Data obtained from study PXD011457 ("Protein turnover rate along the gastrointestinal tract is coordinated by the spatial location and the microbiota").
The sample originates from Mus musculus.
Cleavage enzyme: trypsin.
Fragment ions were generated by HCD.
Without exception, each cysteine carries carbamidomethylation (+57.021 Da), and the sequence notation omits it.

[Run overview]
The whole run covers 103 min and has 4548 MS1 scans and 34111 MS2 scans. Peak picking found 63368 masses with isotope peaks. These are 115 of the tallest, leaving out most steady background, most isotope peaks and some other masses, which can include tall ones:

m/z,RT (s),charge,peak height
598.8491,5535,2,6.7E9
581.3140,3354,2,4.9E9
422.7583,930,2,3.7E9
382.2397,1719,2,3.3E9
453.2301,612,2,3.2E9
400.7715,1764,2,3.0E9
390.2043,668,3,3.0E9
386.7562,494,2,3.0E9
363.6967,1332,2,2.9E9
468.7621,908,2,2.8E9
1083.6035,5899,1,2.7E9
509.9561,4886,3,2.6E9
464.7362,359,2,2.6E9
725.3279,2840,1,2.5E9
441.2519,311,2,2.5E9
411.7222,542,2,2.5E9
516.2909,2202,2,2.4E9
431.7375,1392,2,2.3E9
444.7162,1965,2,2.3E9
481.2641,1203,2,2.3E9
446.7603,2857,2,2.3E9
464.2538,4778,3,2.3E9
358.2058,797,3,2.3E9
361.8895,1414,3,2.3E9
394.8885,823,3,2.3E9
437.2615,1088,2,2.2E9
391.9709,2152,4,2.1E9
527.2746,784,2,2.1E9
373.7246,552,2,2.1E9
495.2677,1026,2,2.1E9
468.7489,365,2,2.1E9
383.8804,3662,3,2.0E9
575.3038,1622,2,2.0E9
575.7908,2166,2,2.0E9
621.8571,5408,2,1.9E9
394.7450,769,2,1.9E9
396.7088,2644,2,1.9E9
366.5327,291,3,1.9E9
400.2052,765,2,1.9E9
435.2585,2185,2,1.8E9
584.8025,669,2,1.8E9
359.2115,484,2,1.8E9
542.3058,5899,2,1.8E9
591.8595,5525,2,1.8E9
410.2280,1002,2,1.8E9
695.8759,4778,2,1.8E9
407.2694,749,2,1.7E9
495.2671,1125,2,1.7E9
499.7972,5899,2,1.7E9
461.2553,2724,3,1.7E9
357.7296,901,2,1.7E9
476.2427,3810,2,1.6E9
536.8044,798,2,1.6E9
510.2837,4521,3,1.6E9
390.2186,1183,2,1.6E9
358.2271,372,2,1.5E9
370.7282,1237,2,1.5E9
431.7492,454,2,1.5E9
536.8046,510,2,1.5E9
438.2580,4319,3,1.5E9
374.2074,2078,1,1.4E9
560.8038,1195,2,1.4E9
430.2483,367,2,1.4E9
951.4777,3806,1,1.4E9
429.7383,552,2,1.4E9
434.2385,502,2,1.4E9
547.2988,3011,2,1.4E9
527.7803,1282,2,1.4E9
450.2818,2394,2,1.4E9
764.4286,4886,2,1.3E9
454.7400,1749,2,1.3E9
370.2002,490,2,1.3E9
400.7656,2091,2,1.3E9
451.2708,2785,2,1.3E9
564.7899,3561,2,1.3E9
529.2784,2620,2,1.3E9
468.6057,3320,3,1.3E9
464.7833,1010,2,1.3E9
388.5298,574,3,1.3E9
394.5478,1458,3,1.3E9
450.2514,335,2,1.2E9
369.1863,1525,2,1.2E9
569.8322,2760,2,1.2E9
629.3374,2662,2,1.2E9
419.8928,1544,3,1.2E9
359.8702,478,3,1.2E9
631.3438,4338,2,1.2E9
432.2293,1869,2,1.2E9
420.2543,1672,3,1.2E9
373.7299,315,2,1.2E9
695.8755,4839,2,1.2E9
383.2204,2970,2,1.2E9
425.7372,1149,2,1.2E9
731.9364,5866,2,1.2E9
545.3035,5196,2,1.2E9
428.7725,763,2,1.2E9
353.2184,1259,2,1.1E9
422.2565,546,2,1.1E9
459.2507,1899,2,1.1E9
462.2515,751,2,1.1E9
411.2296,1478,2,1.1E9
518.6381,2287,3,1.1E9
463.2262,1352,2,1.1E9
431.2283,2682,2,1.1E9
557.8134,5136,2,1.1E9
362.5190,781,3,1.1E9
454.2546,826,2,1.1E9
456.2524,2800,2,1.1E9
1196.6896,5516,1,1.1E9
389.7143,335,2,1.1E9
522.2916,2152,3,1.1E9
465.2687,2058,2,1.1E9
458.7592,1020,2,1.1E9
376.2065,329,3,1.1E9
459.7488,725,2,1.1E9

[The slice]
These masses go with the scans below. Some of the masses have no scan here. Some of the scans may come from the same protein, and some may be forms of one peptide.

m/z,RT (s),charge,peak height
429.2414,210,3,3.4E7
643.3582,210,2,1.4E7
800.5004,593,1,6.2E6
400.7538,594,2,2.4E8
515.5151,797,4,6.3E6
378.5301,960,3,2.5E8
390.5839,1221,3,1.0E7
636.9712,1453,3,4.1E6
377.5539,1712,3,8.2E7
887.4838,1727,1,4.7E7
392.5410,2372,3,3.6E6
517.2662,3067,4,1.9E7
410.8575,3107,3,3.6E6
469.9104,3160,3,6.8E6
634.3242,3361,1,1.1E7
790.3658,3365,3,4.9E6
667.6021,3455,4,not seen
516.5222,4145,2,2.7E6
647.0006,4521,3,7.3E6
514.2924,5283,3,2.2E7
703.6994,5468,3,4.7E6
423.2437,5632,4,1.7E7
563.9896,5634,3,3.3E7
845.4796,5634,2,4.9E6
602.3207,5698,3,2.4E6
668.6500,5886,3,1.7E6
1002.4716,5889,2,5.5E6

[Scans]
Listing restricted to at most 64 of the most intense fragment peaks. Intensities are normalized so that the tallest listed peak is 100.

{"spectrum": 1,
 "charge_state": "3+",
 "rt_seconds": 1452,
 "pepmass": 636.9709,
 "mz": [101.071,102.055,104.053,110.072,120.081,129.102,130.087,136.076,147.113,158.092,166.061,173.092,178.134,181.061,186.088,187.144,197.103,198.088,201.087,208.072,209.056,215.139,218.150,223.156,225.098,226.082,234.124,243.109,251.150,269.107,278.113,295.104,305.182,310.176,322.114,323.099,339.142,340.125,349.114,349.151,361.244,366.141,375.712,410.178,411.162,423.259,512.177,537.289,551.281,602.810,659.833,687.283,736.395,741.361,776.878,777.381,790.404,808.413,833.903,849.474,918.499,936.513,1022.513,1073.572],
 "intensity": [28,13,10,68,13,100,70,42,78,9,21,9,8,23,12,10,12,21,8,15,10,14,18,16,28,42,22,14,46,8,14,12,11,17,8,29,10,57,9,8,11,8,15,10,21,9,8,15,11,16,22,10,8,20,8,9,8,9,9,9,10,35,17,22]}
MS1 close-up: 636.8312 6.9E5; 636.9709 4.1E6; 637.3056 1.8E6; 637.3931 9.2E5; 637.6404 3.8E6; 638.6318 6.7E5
Assignment: QNNAYNMHSIRSSTSAK (prob. 99%)
Protein: Serine/threonine-protein phosphatase 2A 56 kDa regulatory subunit alpha isoform (Ppp2r5a, Q6PD03)
Peak identities:
101.071  a1
104.053  imm M
110.072  imm H
129.102  y1-H2O
130.087  y1-NH3
136.076  imm Y
147.113  y1
158.092  int. NA-CO
186.088  int. NA
218.150  y2
225.098  b2-H2O
226.082  b2-NH3
243.109  b2
269.107  int. MH
278.113  int. YN
305.182  y3
339.142  b3-H2O
340.125  b3-NH3
349.151  int. NAY
410.178  b4-H2O
411.162  b4-NH3
537.289  y10²⁺
602.810  y11²⁺
659.833  y12²⁺
687.283  b6-H2O
736.395  y7
741.361  y13²⁺
776.878  y14²⁺
777.381  y14²⁺ iso1
833.903  y15²⁺
849.474  y8
918.499  y9-H2O
936.513  y9
1073.572  y10

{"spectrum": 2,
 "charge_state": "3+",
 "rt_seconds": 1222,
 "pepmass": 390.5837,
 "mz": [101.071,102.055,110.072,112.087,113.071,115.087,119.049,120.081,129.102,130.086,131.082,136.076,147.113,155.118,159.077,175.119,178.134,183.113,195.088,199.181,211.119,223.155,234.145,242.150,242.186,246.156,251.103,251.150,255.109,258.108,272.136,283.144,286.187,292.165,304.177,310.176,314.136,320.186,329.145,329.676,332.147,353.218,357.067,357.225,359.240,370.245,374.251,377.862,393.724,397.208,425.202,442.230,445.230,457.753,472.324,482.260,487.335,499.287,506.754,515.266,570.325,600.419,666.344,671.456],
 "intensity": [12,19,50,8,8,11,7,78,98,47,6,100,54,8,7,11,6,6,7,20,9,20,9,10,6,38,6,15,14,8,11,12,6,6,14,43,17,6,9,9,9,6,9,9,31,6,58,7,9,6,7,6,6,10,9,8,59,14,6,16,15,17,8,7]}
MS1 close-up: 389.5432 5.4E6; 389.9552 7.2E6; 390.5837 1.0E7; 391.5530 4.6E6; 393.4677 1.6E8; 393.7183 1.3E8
Assignment: KLQEALIARK (prob. 99%)
Protein: Golgb1 protein (Golgb1, B2RWW2)
Peak identities:
101.071  imm Q
102.055  imm E
112.087  imm R-NH3
129.102  y1-H2O
130.086  y1-NH3
147.113  y1
242.186  b2
286.187  y2-NH3
329.145  int. QEA
353.218  b3-NH3
357.225  y3-NH3
370.245  b3
374.251  y3
442.230  int. LQEA
482.260  b4-NH3
487.335  y4
499.287  b4
570.325  b5
600.419  y5
671.456  y6

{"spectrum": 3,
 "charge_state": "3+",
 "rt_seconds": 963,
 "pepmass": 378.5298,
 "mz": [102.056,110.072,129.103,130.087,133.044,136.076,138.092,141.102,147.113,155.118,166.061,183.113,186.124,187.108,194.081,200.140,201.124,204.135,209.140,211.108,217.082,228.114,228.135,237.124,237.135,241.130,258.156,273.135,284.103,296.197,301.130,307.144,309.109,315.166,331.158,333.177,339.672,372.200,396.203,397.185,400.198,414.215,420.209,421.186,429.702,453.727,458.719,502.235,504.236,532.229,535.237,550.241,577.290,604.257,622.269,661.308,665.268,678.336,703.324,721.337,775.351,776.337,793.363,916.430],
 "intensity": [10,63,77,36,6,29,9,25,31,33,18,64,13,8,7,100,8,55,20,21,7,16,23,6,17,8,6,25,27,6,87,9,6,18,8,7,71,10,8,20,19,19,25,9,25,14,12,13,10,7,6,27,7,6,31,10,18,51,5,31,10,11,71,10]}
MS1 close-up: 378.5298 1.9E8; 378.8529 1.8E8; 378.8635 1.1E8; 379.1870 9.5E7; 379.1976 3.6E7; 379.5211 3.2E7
Assignment: LNIDTRNCK (prob. 99%)
Protein: Actin-related protein 2 (Actr2, P61161)
Peak identities:
129.103  y1-H2O
130.087  y1-NH3
133.044  imm C(cam)
147.113  y1
200.140  a2
211.108  b2-NH3
228.135  b2
307.144  y2
331.158  y5-NH3²⁺
339.672  y5²⁺
372.200  int. TRN
397.185  y6²⁺
421.186  y3
453.727  y7²⁺
502.235  y8-NH3²⁺
532.229  int. TRNC
577.290  y4
661.308  y5-NH3
678.336  y5
775.351  y6-H2O
776.337  y6-NH3
793.363  y6
Apparently also in the isolation window: LYHVSDSEGK, 3+, precursor 378.85. Ions: y2 204.135, y3 333.177, b3 414.215, y4 420.209, y5 535.237, y6 622.269, y7 721.337

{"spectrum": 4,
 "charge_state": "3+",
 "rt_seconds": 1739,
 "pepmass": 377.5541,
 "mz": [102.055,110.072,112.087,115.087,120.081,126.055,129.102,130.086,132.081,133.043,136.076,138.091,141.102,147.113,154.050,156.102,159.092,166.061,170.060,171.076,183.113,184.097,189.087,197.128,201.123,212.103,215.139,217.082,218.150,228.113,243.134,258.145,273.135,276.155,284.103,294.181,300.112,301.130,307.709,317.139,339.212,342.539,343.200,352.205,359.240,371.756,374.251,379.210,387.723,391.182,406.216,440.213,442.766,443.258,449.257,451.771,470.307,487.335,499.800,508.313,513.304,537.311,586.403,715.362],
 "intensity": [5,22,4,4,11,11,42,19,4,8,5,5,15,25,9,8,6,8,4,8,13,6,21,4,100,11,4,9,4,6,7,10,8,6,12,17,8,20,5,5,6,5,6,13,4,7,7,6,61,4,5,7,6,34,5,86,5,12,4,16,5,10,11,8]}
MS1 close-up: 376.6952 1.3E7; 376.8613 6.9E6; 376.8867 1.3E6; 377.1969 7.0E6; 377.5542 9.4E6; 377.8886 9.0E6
Assignment: DLCRVLRAK (prob. 99%)
Protein: Ribonuclease inhibitor (Rnh1, Q91VI7)
Peak identities:
112.087  imm R-NH3
129.102  y1-H2O
130.086  y1-NH3
133.043  imm C(cam)
147.113  y1
201.123  a2
218.150  y2
317.139  int. CR
339.212  y8³⁺
371.756  y6²⁺
374.251  y3
443.258  y7-NH3²⁺
451.771  y7²⁺
470.307  y4-NH3
487.335  y4
499.800  y8-NH3²⁺
508.313  y8²⁺
586.403  y5

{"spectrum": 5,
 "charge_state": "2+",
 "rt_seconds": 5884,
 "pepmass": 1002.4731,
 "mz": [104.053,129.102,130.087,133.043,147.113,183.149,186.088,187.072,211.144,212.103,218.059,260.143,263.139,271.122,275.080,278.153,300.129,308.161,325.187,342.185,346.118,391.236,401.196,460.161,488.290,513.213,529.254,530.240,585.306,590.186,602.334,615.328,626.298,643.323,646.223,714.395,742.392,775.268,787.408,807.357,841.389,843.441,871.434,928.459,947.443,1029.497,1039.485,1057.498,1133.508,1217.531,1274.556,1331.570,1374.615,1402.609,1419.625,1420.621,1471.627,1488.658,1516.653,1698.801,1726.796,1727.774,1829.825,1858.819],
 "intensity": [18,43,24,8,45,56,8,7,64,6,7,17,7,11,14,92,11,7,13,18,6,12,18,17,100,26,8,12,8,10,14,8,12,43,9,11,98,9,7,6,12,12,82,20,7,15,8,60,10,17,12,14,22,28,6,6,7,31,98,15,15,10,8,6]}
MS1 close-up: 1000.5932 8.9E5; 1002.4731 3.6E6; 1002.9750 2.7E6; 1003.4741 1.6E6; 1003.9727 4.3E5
Assignment: (+42.01)-AMRELVEGECGGANPLMK (prob. 99%)
Protein: Peroxisomal targeting signal 1 receptor (Pex5, O09012)
Peak identities:
104.053  imm M
129.102  y1-H2O
130.087  y1-NH3
133.043  imm C(cam)
147.113  y1
183.149  int. PL-CO
186.088  int. AN
187.072  int. EG
211.144  int. PL
212.103  int. NP
218.059  int. CG
260.143  y2-H2O
275.080  int. CGG
278.153  y2
300.129  int. GGAN
325.187  int. NPL
342.185  int. PLM
346.118  int. CGGA
391.236  y3
401.196  b3
488.290  y4
513.213  b4-NH3
529.254  b9²⁺
530.240  b4
585.306  y5-NH3
602.334  y5
615.328  a5
626.298  b5-NH3
643.323  b5
714.395  a6
742.392  b6
787.408  y8
807.357  b15²⁺
843.441  a7
871.434  b7
928.459  b8
947.443  y9
1039.485  b9-H2O
1057.498  b9
1133.508  y11
1217.531  b10
1274.556  b11
1331.570  b12
1374.615  a13
1402.609  b13
1488.658  a14
1516.653  b14
1698.801  a16
1726.796  b16

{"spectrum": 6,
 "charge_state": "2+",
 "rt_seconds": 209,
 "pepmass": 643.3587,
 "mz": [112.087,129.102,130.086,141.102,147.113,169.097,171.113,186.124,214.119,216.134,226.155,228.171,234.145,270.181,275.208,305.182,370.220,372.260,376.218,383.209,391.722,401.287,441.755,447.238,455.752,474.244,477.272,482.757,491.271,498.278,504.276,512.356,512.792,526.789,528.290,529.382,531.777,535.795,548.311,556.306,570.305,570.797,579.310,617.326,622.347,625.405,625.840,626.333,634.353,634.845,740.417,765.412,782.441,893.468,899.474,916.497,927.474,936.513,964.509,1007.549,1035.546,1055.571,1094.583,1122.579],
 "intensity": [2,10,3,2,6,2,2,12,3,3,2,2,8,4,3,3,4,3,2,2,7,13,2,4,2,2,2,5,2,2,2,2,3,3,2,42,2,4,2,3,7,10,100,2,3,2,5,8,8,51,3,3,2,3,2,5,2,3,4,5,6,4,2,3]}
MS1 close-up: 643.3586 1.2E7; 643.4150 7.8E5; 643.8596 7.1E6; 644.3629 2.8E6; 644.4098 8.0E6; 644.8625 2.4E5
Assignment: NVRQQRQAASK (prob. 99%)
Protein: Nuclear ubiquitous casein and cyclin-dependent kinase substrate 1 (Nucks1, Q80XU3)
Peak identities:
112.087  imm R-NH3
129.102  y1-H2O
130.086  y1-NH3
147.113  y1
186.124  a2
214.119  b2
216.134  y2-H2O
234.145  y2
305.182  y3
370.220  b3
376.218  y4
383.209  b6-NH3²⁺
391.722  b6²⁺
447.238  b7-NH3²⁺
455.752  b7²⁺
482.757  b8-NH3²⁺
491.271  b8²⁺
498.278  b4
504.276  y5
526.789  b9²⁺
528.290  y9-NH3²⁺
570.305  b10²⁺
626.333  b5
634.353  precursor-H2O²⁺
634.845  precursor-NH3²⁺
765.412  b6-NH3
782.441  b6
893.468  b7-NH3
899.474  y8-NH3
916.497  y8
964.509  b8-NH3
1035.546  b9-NH3
1055.571  y9-NH3
1122.579  b10-NH3

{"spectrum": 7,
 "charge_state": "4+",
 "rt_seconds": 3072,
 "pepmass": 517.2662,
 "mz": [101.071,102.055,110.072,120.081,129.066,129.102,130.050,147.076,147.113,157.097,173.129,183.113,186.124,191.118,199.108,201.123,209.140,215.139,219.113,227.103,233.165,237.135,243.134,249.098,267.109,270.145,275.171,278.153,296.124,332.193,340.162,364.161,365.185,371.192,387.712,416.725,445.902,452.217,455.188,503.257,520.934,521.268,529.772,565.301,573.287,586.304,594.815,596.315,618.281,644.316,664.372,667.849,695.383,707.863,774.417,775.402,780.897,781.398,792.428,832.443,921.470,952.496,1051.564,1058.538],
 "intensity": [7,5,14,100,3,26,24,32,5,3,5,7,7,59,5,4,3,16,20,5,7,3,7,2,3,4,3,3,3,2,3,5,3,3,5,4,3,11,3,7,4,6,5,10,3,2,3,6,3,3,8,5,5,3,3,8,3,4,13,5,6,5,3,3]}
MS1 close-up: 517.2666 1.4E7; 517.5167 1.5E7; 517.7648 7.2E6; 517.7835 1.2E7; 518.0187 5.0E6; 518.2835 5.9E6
Assignment: AFLSSPEHVNRPIN(+0.98)GNGKQ (prob. 95%)
Protein: Glutathione S-transferase P 1 (Gstp1, P19157) (or a close relative)
Peak identities:
101.071  imm Q
102.055  imm E
110.072  imm H
120.081  imm F
129.066  y1-H2O
130.050  y1-NH3
147.076  y1
173.129  int. LS-CO
183.113  int. LS-H2O
186.124  int. GK
191.118  a2
199.108  int. PE-CO
201.123  int. LS
209.140  int. HV-CO
219.113  b2
227.103  int. PE
237.135  int. HV
249.098  int. EH-H2O
267.109  int. EH
275.171  y2
332.193  b3
364.161  int. PEH
445.902  b12³⁺
503.257  y5
520.934  y14³⁺
521.268  y14³⁺ iso1
618.281  y6
667.849  y12²⁺
780.897  y14²⁺
781.398  y14²⁺ iso1

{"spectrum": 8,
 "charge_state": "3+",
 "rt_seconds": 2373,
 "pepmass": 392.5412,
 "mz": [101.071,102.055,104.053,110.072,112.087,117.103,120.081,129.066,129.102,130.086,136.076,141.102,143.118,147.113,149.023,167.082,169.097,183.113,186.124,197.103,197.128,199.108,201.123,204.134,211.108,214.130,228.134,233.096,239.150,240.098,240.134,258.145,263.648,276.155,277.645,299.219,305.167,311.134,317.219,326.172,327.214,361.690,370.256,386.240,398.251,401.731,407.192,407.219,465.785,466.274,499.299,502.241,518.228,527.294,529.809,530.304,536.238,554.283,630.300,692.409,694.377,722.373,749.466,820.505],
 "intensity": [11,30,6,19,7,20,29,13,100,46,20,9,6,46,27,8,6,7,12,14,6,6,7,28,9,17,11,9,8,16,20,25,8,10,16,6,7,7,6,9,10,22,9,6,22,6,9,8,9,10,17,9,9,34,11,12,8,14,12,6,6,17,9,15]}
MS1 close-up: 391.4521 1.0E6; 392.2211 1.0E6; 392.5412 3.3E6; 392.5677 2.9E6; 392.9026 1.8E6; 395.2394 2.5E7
Assignment: GRIAELEMEK (prob. 99%)
Protein: Golgb1 protein (Golgb1, B2RWW2)
Peak identities:
102.055  imm E
104.053  imm M
112.087  imm R-NH3
129.102  y1-H2O
130.086  y1-NH3
147.113  y1
197.103  b2-NH3
214.130  b2
258.145  y2-H2O
276.155  y2
299.219  a3
327.214  b3
370.256  a4
398.251  b4
407.192  y3
499.299  a5
518.228  y4-H2O
527.294  b5
536.238  y4

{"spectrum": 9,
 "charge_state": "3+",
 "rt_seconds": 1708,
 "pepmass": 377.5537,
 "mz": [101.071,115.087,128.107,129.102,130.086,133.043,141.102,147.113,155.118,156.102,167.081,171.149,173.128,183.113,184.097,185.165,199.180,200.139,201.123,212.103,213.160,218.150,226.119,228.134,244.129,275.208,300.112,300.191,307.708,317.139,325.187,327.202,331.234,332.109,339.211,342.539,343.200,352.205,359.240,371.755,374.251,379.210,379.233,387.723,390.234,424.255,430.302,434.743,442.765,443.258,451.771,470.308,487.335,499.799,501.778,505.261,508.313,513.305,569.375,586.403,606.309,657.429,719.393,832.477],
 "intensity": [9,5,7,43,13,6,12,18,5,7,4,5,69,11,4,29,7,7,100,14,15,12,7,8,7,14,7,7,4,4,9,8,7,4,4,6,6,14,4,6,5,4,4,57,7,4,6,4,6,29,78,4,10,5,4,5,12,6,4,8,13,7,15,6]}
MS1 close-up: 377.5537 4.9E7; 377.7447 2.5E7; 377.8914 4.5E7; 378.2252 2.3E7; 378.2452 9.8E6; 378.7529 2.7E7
Same precursor as scan 4. Recurring here: scan 4's y2, y3, y4, y5, y6²⁺, y7²⁺, y8²⁺ and y8³⁺.
Assignment: DLCRVLRAK (prob. 99%)
Protein: Ribonuclease inhibitor (Rnh1, Q91VI7)
Peak identities:
129.102  y1-H2O
130.086  y1-NH3
133.043  imm C(cam)
147.113  y1
200.139  y2-H2O
201.123  a2
218.150  y2
339.211  y8³⁺
371.755  y6²⁺
374.251  y3
443.258  y7-NH3²⁺
451.771  y7²⁺
470.308  y4-NH3
487.335  y4
499.799  y8-NH3²⁺
508.313  y8²⁺
569.375  y5-NH3
586.403  y5

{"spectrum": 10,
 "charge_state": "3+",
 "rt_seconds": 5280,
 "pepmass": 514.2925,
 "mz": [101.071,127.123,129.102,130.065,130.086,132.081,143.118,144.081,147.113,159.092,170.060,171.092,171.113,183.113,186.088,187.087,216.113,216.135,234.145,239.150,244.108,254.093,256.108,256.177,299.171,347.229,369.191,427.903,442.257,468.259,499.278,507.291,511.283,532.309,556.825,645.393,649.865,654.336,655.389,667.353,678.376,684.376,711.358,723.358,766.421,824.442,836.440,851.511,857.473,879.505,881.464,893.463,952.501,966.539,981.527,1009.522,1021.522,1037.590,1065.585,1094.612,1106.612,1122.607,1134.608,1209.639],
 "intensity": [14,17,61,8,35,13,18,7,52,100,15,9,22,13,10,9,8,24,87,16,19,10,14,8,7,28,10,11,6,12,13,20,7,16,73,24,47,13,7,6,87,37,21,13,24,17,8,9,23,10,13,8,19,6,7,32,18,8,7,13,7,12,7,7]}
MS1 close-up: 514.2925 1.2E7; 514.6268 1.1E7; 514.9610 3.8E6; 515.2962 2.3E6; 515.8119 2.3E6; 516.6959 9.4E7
Assignment: unassigned

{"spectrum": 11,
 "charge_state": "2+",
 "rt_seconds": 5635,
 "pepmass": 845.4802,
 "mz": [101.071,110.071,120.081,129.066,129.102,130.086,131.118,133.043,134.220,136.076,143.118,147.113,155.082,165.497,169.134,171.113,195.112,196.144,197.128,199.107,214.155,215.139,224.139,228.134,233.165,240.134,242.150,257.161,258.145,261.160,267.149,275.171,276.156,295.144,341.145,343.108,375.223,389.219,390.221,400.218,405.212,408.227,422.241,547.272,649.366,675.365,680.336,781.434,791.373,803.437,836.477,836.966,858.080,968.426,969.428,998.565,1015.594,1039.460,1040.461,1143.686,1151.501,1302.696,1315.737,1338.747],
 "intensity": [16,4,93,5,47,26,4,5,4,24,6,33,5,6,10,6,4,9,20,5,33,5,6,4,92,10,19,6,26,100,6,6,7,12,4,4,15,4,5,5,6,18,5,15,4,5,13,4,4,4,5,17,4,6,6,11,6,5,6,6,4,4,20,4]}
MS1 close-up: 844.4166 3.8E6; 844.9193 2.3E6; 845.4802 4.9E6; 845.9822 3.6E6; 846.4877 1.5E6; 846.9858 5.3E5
Assignment: QLYLERVLKGDVEK (prob. 99%)
Protein: Actin-related protein 2 (Actr2, P61161)
Peak identities:
101.071  a1
129.102  y1-H2O
130.086  y1-NH3
136.076  imm Y
147.113  y1
214.155  a2
224.139  b2-H2O
242.150  b2
258.145  y2-H2O
276.156  y2
375.223  y3
400.218  int. KGDV
405.212  b3
547.272  y5
649.366  b11-H2O²⁺
675.365  y6
803.437  b6
836.477  precursor-H2O²⁺
836.966  precursor-NH3²⁺
998.565  b8-NH3
1015.594  b8
1143.686  b9
1315.737  b11

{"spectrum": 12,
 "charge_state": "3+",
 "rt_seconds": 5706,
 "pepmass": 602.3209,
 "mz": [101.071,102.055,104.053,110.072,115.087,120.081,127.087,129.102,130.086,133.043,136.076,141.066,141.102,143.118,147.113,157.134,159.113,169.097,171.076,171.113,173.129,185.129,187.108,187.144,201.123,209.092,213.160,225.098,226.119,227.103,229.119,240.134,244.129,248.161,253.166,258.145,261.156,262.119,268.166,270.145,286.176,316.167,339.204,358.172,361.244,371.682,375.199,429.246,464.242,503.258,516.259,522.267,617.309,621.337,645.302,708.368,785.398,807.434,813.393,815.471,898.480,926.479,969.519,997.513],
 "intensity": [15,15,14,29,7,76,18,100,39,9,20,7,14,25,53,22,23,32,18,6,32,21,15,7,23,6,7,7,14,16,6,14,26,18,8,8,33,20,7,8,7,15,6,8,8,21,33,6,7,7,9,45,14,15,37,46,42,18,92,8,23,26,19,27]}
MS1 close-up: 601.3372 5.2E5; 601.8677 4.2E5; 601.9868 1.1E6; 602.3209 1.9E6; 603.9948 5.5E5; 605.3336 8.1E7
Assignment: LRDMEPALAVSVFNNK as its M+1 isotope (prob. 99%)
Protein: Torsin-1A (Tor1a, Q9ER39)
Peak identities:
102.055  imm E
104.053  imm M
120.081  imm F
127.087  b2-NH3²⁺
129.102  y1-H2O
130.086  y1-NH3
141.102  int. PA-CO
143.118  int. AV-CO
147.113  y1
157.134  int. AL-CO
159.113  int. VS-CO
169.097  int. PA
171.113  int. AV
185.129  int. AL
187.108  int. VS
209.092  int. EP-H2O
227.103  int. EP
240.134  int. AVS-H2O
244.129  y2-NH3
253.166  b2-NH3
258.145  int. AVS
261.156  y2
262.119  int. FN
268.166  int. VSV-H2O
286.176  int. VSV
358.172  y3-NH3
371.682  b6²⁺
375.199  y3
516.259  b4
522.267  y4
617.309  a5
621.337  y5
645.302  b5
708.368  y6
785.398  a7
807.434  y7
813.393  b7
898.480  a8
926.479  b8
969.519  a9
997.513  b9

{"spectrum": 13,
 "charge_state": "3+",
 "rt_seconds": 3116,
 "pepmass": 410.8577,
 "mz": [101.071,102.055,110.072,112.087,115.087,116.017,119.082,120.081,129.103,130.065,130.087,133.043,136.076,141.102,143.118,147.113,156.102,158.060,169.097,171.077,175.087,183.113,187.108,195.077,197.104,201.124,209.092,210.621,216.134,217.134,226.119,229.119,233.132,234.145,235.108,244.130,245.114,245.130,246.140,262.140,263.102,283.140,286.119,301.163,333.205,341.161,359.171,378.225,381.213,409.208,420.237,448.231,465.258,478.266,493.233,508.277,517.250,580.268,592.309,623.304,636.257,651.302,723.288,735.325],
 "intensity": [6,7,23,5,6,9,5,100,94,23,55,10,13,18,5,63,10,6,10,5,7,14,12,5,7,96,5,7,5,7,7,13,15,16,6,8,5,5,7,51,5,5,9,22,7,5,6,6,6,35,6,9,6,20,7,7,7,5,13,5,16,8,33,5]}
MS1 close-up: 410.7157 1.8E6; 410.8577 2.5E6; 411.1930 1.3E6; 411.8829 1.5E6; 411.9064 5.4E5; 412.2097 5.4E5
Assignment: SGRFCDVFDK (prob. 99%)
Protein: Vacuolar protein sorting-associated protein 11 homolog (Vps11, Q91W86)
Peak identities:
112.087  imm R-NH3
120.081  imm F
129.103  y1-H2O
130.087  y1-NH3
133.043  imm C(cam)
147.113  y1
244.130  y2-H2O
245.114  y2-NH3
262.140  y2
301.163  b3
409.208  y3
420.237  a4
448.231  b4
508.277  y4
623.304  y5
723.288  b6

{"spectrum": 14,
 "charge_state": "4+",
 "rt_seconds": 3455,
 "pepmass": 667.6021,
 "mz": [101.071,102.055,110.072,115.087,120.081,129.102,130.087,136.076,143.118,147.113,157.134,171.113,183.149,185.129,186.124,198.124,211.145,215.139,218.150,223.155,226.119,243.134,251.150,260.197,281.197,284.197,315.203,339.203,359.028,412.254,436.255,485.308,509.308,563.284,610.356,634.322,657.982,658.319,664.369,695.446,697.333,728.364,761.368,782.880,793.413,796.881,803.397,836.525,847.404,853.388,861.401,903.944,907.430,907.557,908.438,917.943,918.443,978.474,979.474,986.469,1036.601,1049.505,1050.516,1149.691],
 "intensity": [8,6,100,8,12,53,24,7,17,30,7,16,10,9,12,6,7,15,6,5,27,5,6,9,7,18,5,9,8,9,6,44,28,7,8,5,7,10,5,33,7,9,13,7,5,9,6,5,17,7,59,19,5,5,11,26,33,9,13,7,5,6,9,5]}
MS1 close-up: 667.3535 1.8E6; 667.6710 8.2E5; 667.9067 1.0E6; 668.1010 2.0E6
Assignment: RSQGSSQFRSQGSQAELHPLPQLK as its M+1 isotope (prob. 90%)
Protein: Serine/threonine-protein phosphatase 2A 56 kDa regulatory subunit alpha isoform (Ppp2r5a, Q6PD03)
Peak identities:
101.071  imm Q
102.055  imm E
110.072  imm H
120.081  imm F
129.102  y1-H2O
130.087  y1-NH3
147.113  y1
183.149  int. PL-CO
198.124  int. PQ-CO
211.145  int. PL
215.139  int. EL-CO
223.155  int. LH-CO
226.119  int. PQ
243.134  int. EL
251.150  int. LH
260.197  y2
339.203  int. LPQ
436.255  int. PLPQ
485.308  y4
657.982  b18³⁺
658.319  b18³⁺ iso1
695.446  y6
697.333  b13²⁺
761.368  b14²⁺
796.881  b15²⁺
861.401  b16²⁺
917.943  b17²⁺
918.443  b17²⁺ iso1
986.469  b18²⁺

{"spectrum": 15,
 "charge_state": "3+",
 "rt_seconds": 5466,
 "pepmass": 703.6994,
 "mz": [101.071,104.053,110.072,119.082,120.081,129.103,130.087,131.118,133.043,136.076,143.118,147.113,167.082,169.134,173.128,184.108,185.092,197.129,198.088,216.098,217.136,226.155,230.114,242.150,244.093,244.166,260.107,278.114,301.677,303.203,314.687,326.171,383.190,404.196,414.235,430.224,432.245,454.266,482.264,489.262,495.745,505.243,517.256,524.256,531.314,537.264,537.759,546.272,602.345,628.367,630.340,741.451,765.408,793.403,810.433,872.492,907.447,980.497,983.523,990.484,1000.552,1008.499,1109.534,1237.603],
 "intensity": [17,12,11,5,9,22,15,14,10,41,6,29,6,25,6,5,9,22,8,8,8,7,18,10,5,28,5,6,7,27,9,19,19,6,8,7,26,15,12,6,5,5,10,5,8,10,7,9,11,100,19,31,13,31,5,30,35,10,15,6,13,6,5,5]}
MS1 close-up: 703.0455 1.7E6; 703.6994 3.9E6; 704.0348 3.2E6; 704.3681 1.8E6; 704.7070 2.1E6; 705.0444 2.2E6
Assignment: ICRSLYNTTQMLPVEGVK (prob. 99%)
Protein: Neuroblastoma amplified sequence (Nbas, E9Q411)
Peak identities:
101.071  imm Q
104.053  imm M
129.103  y1-H2O
130.087  y1-NH3
133.043  imm C(cam)
136.076  imm Y
147.113  y1
169.134  int. PV-CO
197.129  int. PV
198.088  int. NT-H2O
216.098  int. NT
230.114  int. TQ
260.107  int. QM
278.114  int. YN
303.203  y3
314.687  y6²⁺
326.171  int. PVE
383.190  int. PVEG
414.235  y4-H2O
430.224  b3
432.245  y4
482.264  int. PVEGV
489.262  a4
495.745  b8-H2O²⁺
517.256  b4
531.314  y5
546.272  b9-H2O²⁺
602.345  a5
628.367  y6
630.340  b5
741.451  y7
765.408  a6
793.403  b6
872.492  y8
907.447  b7
980.497  a8
983.523  y9-NH3
990.484  b8-H2O
1000.552  y9
1008.499  b8
1109.534  b9
1237.603  b10

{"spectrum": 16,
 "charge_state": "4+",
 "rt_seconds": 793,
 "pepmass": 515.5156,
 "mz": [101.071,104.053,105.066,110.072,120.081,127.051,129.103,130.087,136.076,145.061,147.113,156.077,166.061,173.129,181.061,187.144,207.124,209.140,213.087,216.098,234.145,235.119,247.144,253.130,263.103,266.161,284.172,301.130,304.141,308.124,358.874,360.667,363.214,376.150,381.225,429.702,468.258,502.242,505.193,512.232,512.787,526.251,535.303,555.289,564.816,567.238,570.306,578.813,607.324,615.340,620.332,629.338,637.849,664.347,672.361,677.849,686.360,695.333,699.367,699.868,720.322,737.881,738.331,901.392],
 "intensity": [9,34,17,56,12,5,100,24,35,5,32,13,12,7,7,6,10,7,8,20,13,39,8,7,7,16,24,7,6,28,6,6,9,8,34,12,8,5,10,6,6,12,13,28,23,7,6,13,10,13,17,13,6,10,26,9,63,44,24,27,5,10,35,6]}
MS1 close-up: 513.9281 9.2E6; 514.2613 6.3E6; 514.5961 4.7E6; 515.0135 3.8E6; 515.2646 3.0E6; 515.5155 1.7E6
Assignment: SQTVARNRSGVTNMSSPHK as its M+2 isotope (prob. 99%)
Protein: TBC1 domain family member 13 (Tbc1d13, Q8R3D1)
Peak identities:
101.071  imm Q
104.053  imm M
110.072  imm H
129.103  y1-H2O
130.087  y1-NH3
147.113  y1
216.098  b2
266.161  y2-H2O
284.172  y2
363.214  y3-H2O
381.225  y3
468.258  y4
555.289  y5
578.813  b11²⁺
620.332  b12-H2O²⁺
629.338  b12²⁺
677.849  b13-NH3²⁺
686.360  b13²⁺

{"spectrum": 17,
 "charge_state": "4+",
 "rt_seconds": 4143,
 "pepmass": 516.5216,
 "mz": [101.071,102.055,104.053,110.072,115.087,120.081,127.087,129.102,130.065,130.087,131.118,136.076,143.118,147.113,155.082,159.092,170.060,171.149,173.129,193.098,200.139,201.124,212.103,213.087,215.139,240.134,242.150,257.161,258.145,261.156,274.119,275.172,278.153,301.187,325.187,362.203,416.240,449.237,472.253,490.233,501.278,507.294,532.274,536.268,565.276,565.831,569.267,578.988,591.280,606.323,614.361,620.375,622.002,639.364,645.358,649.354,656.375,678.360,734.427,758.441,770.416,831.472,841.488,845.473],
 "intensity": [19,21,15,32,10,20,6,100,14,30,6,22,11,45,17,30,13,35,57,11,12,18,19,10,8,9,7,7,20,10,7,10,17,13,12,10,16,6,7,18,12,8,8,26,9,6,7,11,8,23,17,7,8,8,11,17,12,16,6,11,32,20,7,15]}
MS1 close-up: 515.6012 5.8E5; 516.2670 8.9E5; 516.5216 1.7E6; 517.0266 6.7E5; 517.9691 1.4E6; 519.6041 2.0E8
Assignment: AKEEELQRLNMALSSSQK as its M+1 isotope (prob. 90%)
Protein: Golgb1 protein (Golgb1, B2RWW2)
Peak identities:
101.071  imm Q
102.055  imm E
104.053  imm M
129.102  y1-H2O
130.087  y1-NH3
147.113  y1
200.139  b2
257.161  y2-H2O
258.145  y2-NH3
275.172  y2
301.187  a3
362.203  y3
449.237  y4
536.268  y5
606.323  b10²⁺
649.354  y6

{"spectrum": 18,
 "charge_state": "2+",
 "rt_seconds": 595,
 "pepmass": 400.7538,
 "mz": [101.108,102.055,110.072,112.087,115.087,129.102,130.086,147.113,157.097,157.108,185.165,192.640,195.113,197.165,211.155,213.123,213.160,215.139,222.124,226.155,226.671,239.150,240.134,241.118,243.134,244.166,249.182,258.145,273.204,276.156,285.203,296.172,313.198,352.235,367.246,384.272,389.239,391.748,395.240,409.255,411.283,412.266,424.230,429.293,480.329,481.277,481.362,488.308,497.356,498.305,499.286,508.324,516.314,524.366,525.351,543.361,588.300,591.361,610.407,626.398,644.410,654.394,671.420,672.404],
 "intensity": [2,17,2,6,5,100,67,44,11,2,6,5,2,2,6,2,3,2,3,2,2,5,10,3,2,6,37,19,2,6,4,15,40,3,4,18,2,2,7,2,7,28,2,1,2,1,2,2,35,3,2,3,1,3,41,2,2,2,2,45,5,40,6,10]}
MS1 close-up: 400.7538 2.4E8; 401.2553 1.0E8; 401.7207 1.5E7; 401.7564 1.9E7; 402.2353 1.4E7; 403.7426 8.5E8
Assignment: GVRVLEK (prob. 99%)
Protein: Actin-related protein 2 (Actr2, P61161)
Peak identities:
101.108  imm K
102.055  imm E
112.087  imm R-NH3
129.102  a2
130.086  y1-NH3
147.113  y1
157.097  b2
185.165  int. VL-CO
213.160  int. VL
215.139  int. LE-CO
243.134  int. LE
258.145  y2-H2O
276.156  y2
285.203  a3
296.172  b3-NH3
313.198  b3
384.272  a4
389.239  y3
391.748  precursor-H2O²⁺
395.240  b4-NH3
412.266  b4
488.308  y4
497.356  a5
498.305  int. RVLE
508.324  b5-NH3
525.351  b5
626.398  y5-H2O
644.410  y5
654.394  b6

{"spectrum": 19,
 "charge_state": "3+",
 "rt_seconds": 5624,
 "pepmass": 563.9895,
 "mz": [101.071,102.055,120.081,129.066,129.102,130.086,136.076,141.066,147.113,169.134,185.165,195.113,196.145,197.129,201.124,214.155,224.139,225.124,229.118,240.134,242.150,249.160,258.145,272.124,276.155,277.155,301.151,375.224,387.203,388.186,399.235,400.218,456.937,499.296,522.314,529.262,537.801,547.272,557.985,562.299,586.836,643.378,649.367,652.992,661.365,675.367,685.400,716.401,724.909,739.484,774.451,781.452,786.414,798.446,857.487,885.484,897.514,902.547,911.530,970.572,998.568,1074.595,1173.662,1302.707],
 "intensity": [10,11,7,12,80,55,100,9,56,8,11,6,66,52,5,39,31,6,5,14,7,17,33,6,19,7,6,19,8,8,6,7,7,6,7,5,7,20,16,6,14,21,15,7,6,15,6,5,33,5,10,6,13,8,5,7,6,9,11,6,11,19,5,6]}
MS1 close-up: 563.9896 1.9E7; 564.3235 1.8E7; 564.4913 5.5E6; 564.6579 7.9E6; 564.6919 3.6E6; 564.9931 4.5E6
Same neutral mass as scan 11, at another charge and at about the same time. The peaks in common include scan 11's b2, y1, y2, y3, y5 and y6.
Assignment: QLYLERVLKGDVEK (prob. 99%)
Protein: Actin-related protein 2 (Actr2, P61161)
Peak identities:
101.071  a1
102.055  imm E
129.102  y1-H2O
130.086  y1-NH3
136.076  imm Y
147.113  y1
201.124  int. VE-CO
214.155  a2
224.139  b2-H2O
225.124  b2-NH3
229.118  int. VE
242.150  b2
249.160  int. LY-CO
258.145  y2-H2O
272.124  int. GDV
276.155  y2
277.155  int. LY
301.151  int. KGD
375.224  y3
387.203  b3-H2O
388.186  b3-NH3
399.235  int. LER
400.218  int. KGDV
499.296  b8-H2O²⁺
522.314  y9²⁺
529.262  y5-H2O
547.272  y5
557.985  precursor-H2O³⁺
562.299  int. YLER
586.836  y10²⁺
643.378  y11²⁺
649.367  b11-H2O²⁺
675.367  y6
716.401  y12-NH3²⁺
724.909  y12²⁺
781.452  y13²⁺
786.414  b6-NH3
885.484  b7-NH3
998.568  b8-NH3

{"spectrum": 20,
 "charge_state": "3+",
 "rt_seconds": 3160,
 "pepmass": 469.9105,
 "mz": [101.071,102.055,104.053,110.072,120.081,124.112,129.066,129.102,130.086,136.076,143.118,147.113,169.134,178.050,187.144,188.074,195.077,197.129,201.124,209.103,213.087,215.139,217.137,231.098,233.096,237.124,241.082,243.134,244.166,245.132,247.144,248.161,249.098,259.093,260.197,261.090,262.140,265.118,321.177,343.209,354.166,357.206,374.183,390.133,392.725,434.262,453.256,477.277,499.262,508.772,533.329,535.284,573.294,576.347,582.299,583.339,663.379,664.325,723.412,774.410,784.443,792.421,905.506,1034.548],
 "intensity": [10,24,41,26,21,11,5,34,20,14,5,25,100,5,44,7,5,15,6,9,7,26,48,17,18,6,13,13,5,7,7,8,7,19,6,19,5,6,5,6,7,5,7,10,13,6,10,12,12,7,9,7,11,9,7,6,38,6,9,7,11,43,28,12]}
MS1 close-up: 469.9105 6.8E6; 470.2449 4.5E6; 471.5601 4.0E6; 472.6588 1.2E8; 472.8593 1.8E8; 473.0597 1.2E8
Assignment: LMEELESVRSSK (prob. 99%)
Protein: Golgb1 protein (Golgb1, B2RWW2)
Peak identities:
102.055  imm E
104.053  imm M
129.102  y1-H2O
130.086  y1-NH3
147.113  y1
217.137  a2
245.132  b2
321.177  y3
343.209  int. SVR
390.133  int. MEE
453.256  y8²⁺
477.277  y4
508.772  y9-H2O²⁺
573.294  y10-H2O²⁺
576.347  y5
582.299  y10²⁺
663.379  y6
774.410  y7-H2O
792.421  y7
905.506  y8
1034.548  y9

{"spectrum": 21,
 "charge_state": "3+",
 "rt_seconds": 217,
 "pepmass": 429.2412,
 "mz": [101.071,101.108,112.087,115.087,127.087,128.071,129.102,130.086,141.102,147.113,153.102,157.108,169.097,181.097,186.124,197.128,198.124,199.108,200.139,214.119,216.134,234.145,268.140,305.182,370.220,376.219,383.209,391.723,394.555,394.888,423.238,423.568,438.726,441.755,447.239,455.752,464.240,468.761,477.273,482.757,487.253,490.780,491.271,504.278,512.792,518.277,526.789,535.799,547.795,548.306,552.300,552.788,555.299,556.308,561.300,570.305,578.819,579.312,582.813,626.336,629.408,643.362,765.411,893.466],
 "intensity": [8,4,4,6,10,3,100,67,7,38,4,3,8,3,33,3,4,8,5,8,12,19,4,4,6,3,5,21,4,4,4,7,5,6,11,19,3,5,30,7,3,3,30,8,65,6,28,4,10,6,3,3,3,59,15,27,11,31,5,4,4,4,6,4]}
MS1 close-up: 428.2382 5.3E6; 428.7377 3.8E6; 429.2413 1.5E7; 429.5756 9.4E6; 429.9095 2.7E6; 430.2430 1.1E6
Same neutral mass as scan 6, in a different charge state and at about the same time. Shared peaks include that scan's b8²⁺, b9²⁺, b10²⁺, y1, y2, y3, y4 and y5.
Assignment: NVRQQRQAASK (prob. 99%)
Protein: Nuclear ubiquitous casein and cyclin-dependent kinase substrate 1 (Nucks1, Q80XU3)
Peak identities:
101.071  imm Q
101.108  imm K
112.087  imm R-NH3
129.102  y1-H2O
130.086  y1-NH3
147.113  y1
186.124  a2
214.119  b2
216.134  y2-H2O
234.145  y2
305.182  y3
370.220  b3
376.219  y4
383.209  b6-NH3²⁺
391.723  b6²⁺
423.238  precursor-H2O³⁺
423.568  precursor-NH3³⁺
447.239  b7-NH3²⁺
455.752  b7²⁺
482.757  b8-NH3²⁺
487.253  y5-NH3
491.271  b8²⁺
504.278  y5
518.277  b9-NH3²⁺
526.789  b9²⁺
561.300  b10-H2O²⁺
570.305  b10²⁺
626.336  b5
643.362  precursor²⁺
765.411  b6-NH3
893.466  b7-NH3

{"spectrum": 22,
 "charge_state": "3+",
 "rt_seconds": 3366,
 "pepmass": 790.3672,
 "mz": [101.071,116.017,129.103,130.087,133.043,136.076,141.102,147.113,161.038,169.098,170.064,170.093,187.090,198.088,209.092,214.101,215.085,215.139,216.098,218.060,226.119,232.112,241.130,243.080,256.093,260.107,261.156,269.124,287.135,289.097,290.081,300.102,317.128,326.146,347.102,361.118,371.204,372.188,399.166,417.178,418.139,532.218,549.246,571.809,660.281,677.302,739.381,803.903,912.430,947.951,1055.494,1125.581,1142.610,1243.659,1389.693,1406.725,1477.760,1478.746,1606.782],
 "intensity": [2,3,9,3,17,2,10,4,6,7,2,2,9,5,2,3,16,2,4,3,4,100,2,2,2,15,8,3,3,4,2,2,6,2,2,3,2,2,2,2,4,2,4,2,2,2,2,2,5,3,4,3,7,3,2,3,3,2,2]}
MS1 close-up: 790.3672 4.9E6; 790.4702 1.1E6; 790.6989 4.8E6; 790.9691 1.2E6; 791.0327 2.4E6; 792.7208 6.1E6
Assignment: CVGGTAGCEAYTPRVIQCQNK (prob. 99%)
Protein: Store-operated calcium entry-associated regulatory factor (Saraf, Q8R3Q0)
Peak identities:
101.071  imm Q
129.103  y1-H2O
130.087  y1-NH3
133.043  a1
136.076  imm Y
147.113  y1
198.088  int. GGT-H2O
216.098  int. GGT
218.060  int. GC
232.112  a2
260.107  b2
261.156  y2
287.135  int. GGTA
289.097  int. QC
290.081  int. CE
317.128  b3
347.102  int. GCE
361.118  int. CEA
371.204  y3-H2O
372.188  y3-NH3
418.139  int. AGCE
532.218  y4-NH3
549.246  y4
571.809  y9²⁺
660.281  y5-NH3
677.302  y5
739.381  y12²⁺
803.903  y13²⁺
912.430  y15²⁺
947.951  y16²⁺
1055.494  y19²⁺
1125.581  y9-NH3
1142.610  y9
1243.659  y10
1389.693  y11-NH3
1406.725  y11
1477.760  y12

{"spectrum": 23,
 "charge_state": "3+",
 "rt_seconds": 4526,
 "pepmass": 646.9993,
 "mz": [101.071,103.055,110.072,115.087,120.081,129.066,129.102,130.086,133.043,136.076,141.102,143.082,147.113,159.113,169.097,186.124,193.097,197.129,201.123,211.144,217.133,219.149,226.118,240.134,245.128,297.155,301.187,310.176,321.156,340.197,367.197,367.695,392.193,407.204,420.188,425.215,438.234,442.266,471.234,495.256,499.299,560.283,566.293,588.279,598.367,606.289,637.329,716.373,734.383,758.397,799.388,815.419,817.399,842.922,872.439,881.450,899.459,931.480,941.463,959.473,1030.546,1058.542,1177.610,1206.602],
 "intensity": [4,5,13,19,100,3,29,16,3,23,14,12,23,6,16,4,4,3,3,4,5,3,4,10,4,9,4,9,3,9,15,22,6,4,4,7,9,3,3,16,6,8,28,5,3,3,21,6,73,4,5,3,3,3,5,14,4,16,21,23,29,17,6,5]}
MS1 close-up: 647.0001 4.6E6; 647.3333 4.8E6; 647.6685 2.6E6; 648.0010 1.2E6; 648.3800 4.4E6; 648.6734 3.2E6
Assignment: AALSRVCGGSVFPAAGAGYK (prob. 99%)
Protein: Inositol polyphosphate 1-phosphatase (Inpp1, P49442)
Peak identities:
101.071  int. AG-CO
115.087  a2
120.081  imm F
129.066  int. AG
129.102  y1-H2O
130.086  y1-NH3
133.043  imm C(cam)
136.076  imm Y
141.102  int. PA-CO
143.082  b2
147.113  y1
169.097  int. PA
201.123  int. LS
217.133  int. FP-CO
240.134  int. PAA
245.128  int. FP
297.155  int. PAAG
310.176  y2
367.197  y3
367.695  y8²⁺
425.215  int. PAAGAG
438.234  y4
471.234  b10-H2O²⁺
495.256  y5
499.299  b5
566.293  y6
598.367  b6
637.329  y7
734.383  y8
758.397  b7
815.419  b8
872.439  b9
881.450  y9
931.480  a10
941.463  b10-H2O
959.473  b10
1030.546  a11
1058.542  b11

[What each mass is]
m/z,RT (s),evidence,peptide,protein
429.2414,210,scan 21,NVRQQRQAASK,Nucks1
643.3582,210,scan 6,NVRQQRQAASK,Nucks1
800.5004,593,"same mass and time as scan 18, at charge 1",GVRVLEK,Actr2
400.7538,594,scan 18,GVRVLEK,Actr2
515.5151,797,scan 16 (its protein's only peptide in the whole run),SQTVARNRSGVTNMSSPHK as its M+2 isotope,Tbc1d13 (rests on one peptide)
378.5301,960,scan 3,LNIDTRNCK,Actr2
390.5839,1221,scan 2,KLQEALIARK,Golgb1
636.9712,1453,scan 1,QNNAYNMHSIRSSTSAK,Ppp2r5a
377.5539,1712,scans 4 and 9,DLCRVLRAK,Rnh1
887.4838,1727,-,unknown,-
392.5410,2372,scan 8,GRIAELEMEK,Golgb1
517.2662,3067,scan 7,AFLSSPEHVNRPIN(+0.98)GNGKQ,Gstp1 (or a close relative)
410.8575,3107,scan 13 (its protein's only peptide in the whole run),SGRFCDVFDK,Vps11 (rests on one peptide)
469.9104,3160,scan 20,LMEELESVRSSK,Golgb1
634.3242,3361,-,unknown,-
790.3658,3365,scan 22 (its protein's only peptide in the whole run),CVGGTAGCEAYTPRVIQCQNK,Saraf (rests on one peptide)
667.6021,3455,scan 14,RSQGSSQFRSQGSQAELHPLPQLK as its M+1 isotope,Ppp2r5a
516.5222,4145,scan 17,AKEEELQRLNMALSSSQK as its M+1 isotope,Golgb1
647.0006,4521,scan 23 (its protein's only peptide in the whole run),AALSRVCGGSVFPAAGAGYK,Inpp1 (rests on one peptide)
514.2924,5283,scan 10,unknown,-
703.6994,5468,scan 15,ICRSLYNTTQMLPVEGVK,Nbas
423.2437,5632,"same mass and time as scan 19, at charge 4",QLYLERVLKGDVEK,Actr2
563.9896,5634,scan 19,QLYLERVLKGDVEK,Actr2
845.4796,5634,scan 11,QLYLERVLKGDVEK,Actr2
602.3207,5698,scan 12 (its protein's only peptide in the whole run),LRDMEPALAVSVFNNK as its M+1 isotope,Tor1a (rests on one peptide)
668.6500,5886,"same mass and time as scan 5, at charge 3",(+42.01)-AMRELVEGECGGANPLMK,Pex5
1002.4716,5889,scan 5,(+42.01)-AMRELVEGECGGANPLMK,Pex5

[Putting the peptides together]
- Scans 1 and 14: 2 peptides of Serine/threonine-protein phosphatase 2A 56 kDa regulatory subunit alpha isoform (Ppp2r5a, Q6PD03). These scans cover residues 37-60 and 470-486 of its 486 residues.
- Scans 2, 8, 17 and 20: 4 peptides of Golgb1 protein (Golgb1, B2RWW2). These scans cover residues 1173-1182, 1575-1586, 1835-1844 and 2617-2634 of its 3238 residues.
- Scans 3, 11, 18 and 19: 3 peptides of Actin-related protein 2 (Actr2, P61161). These scans cover residues 98-106, 323-336 and 382-388 of its 394 residues.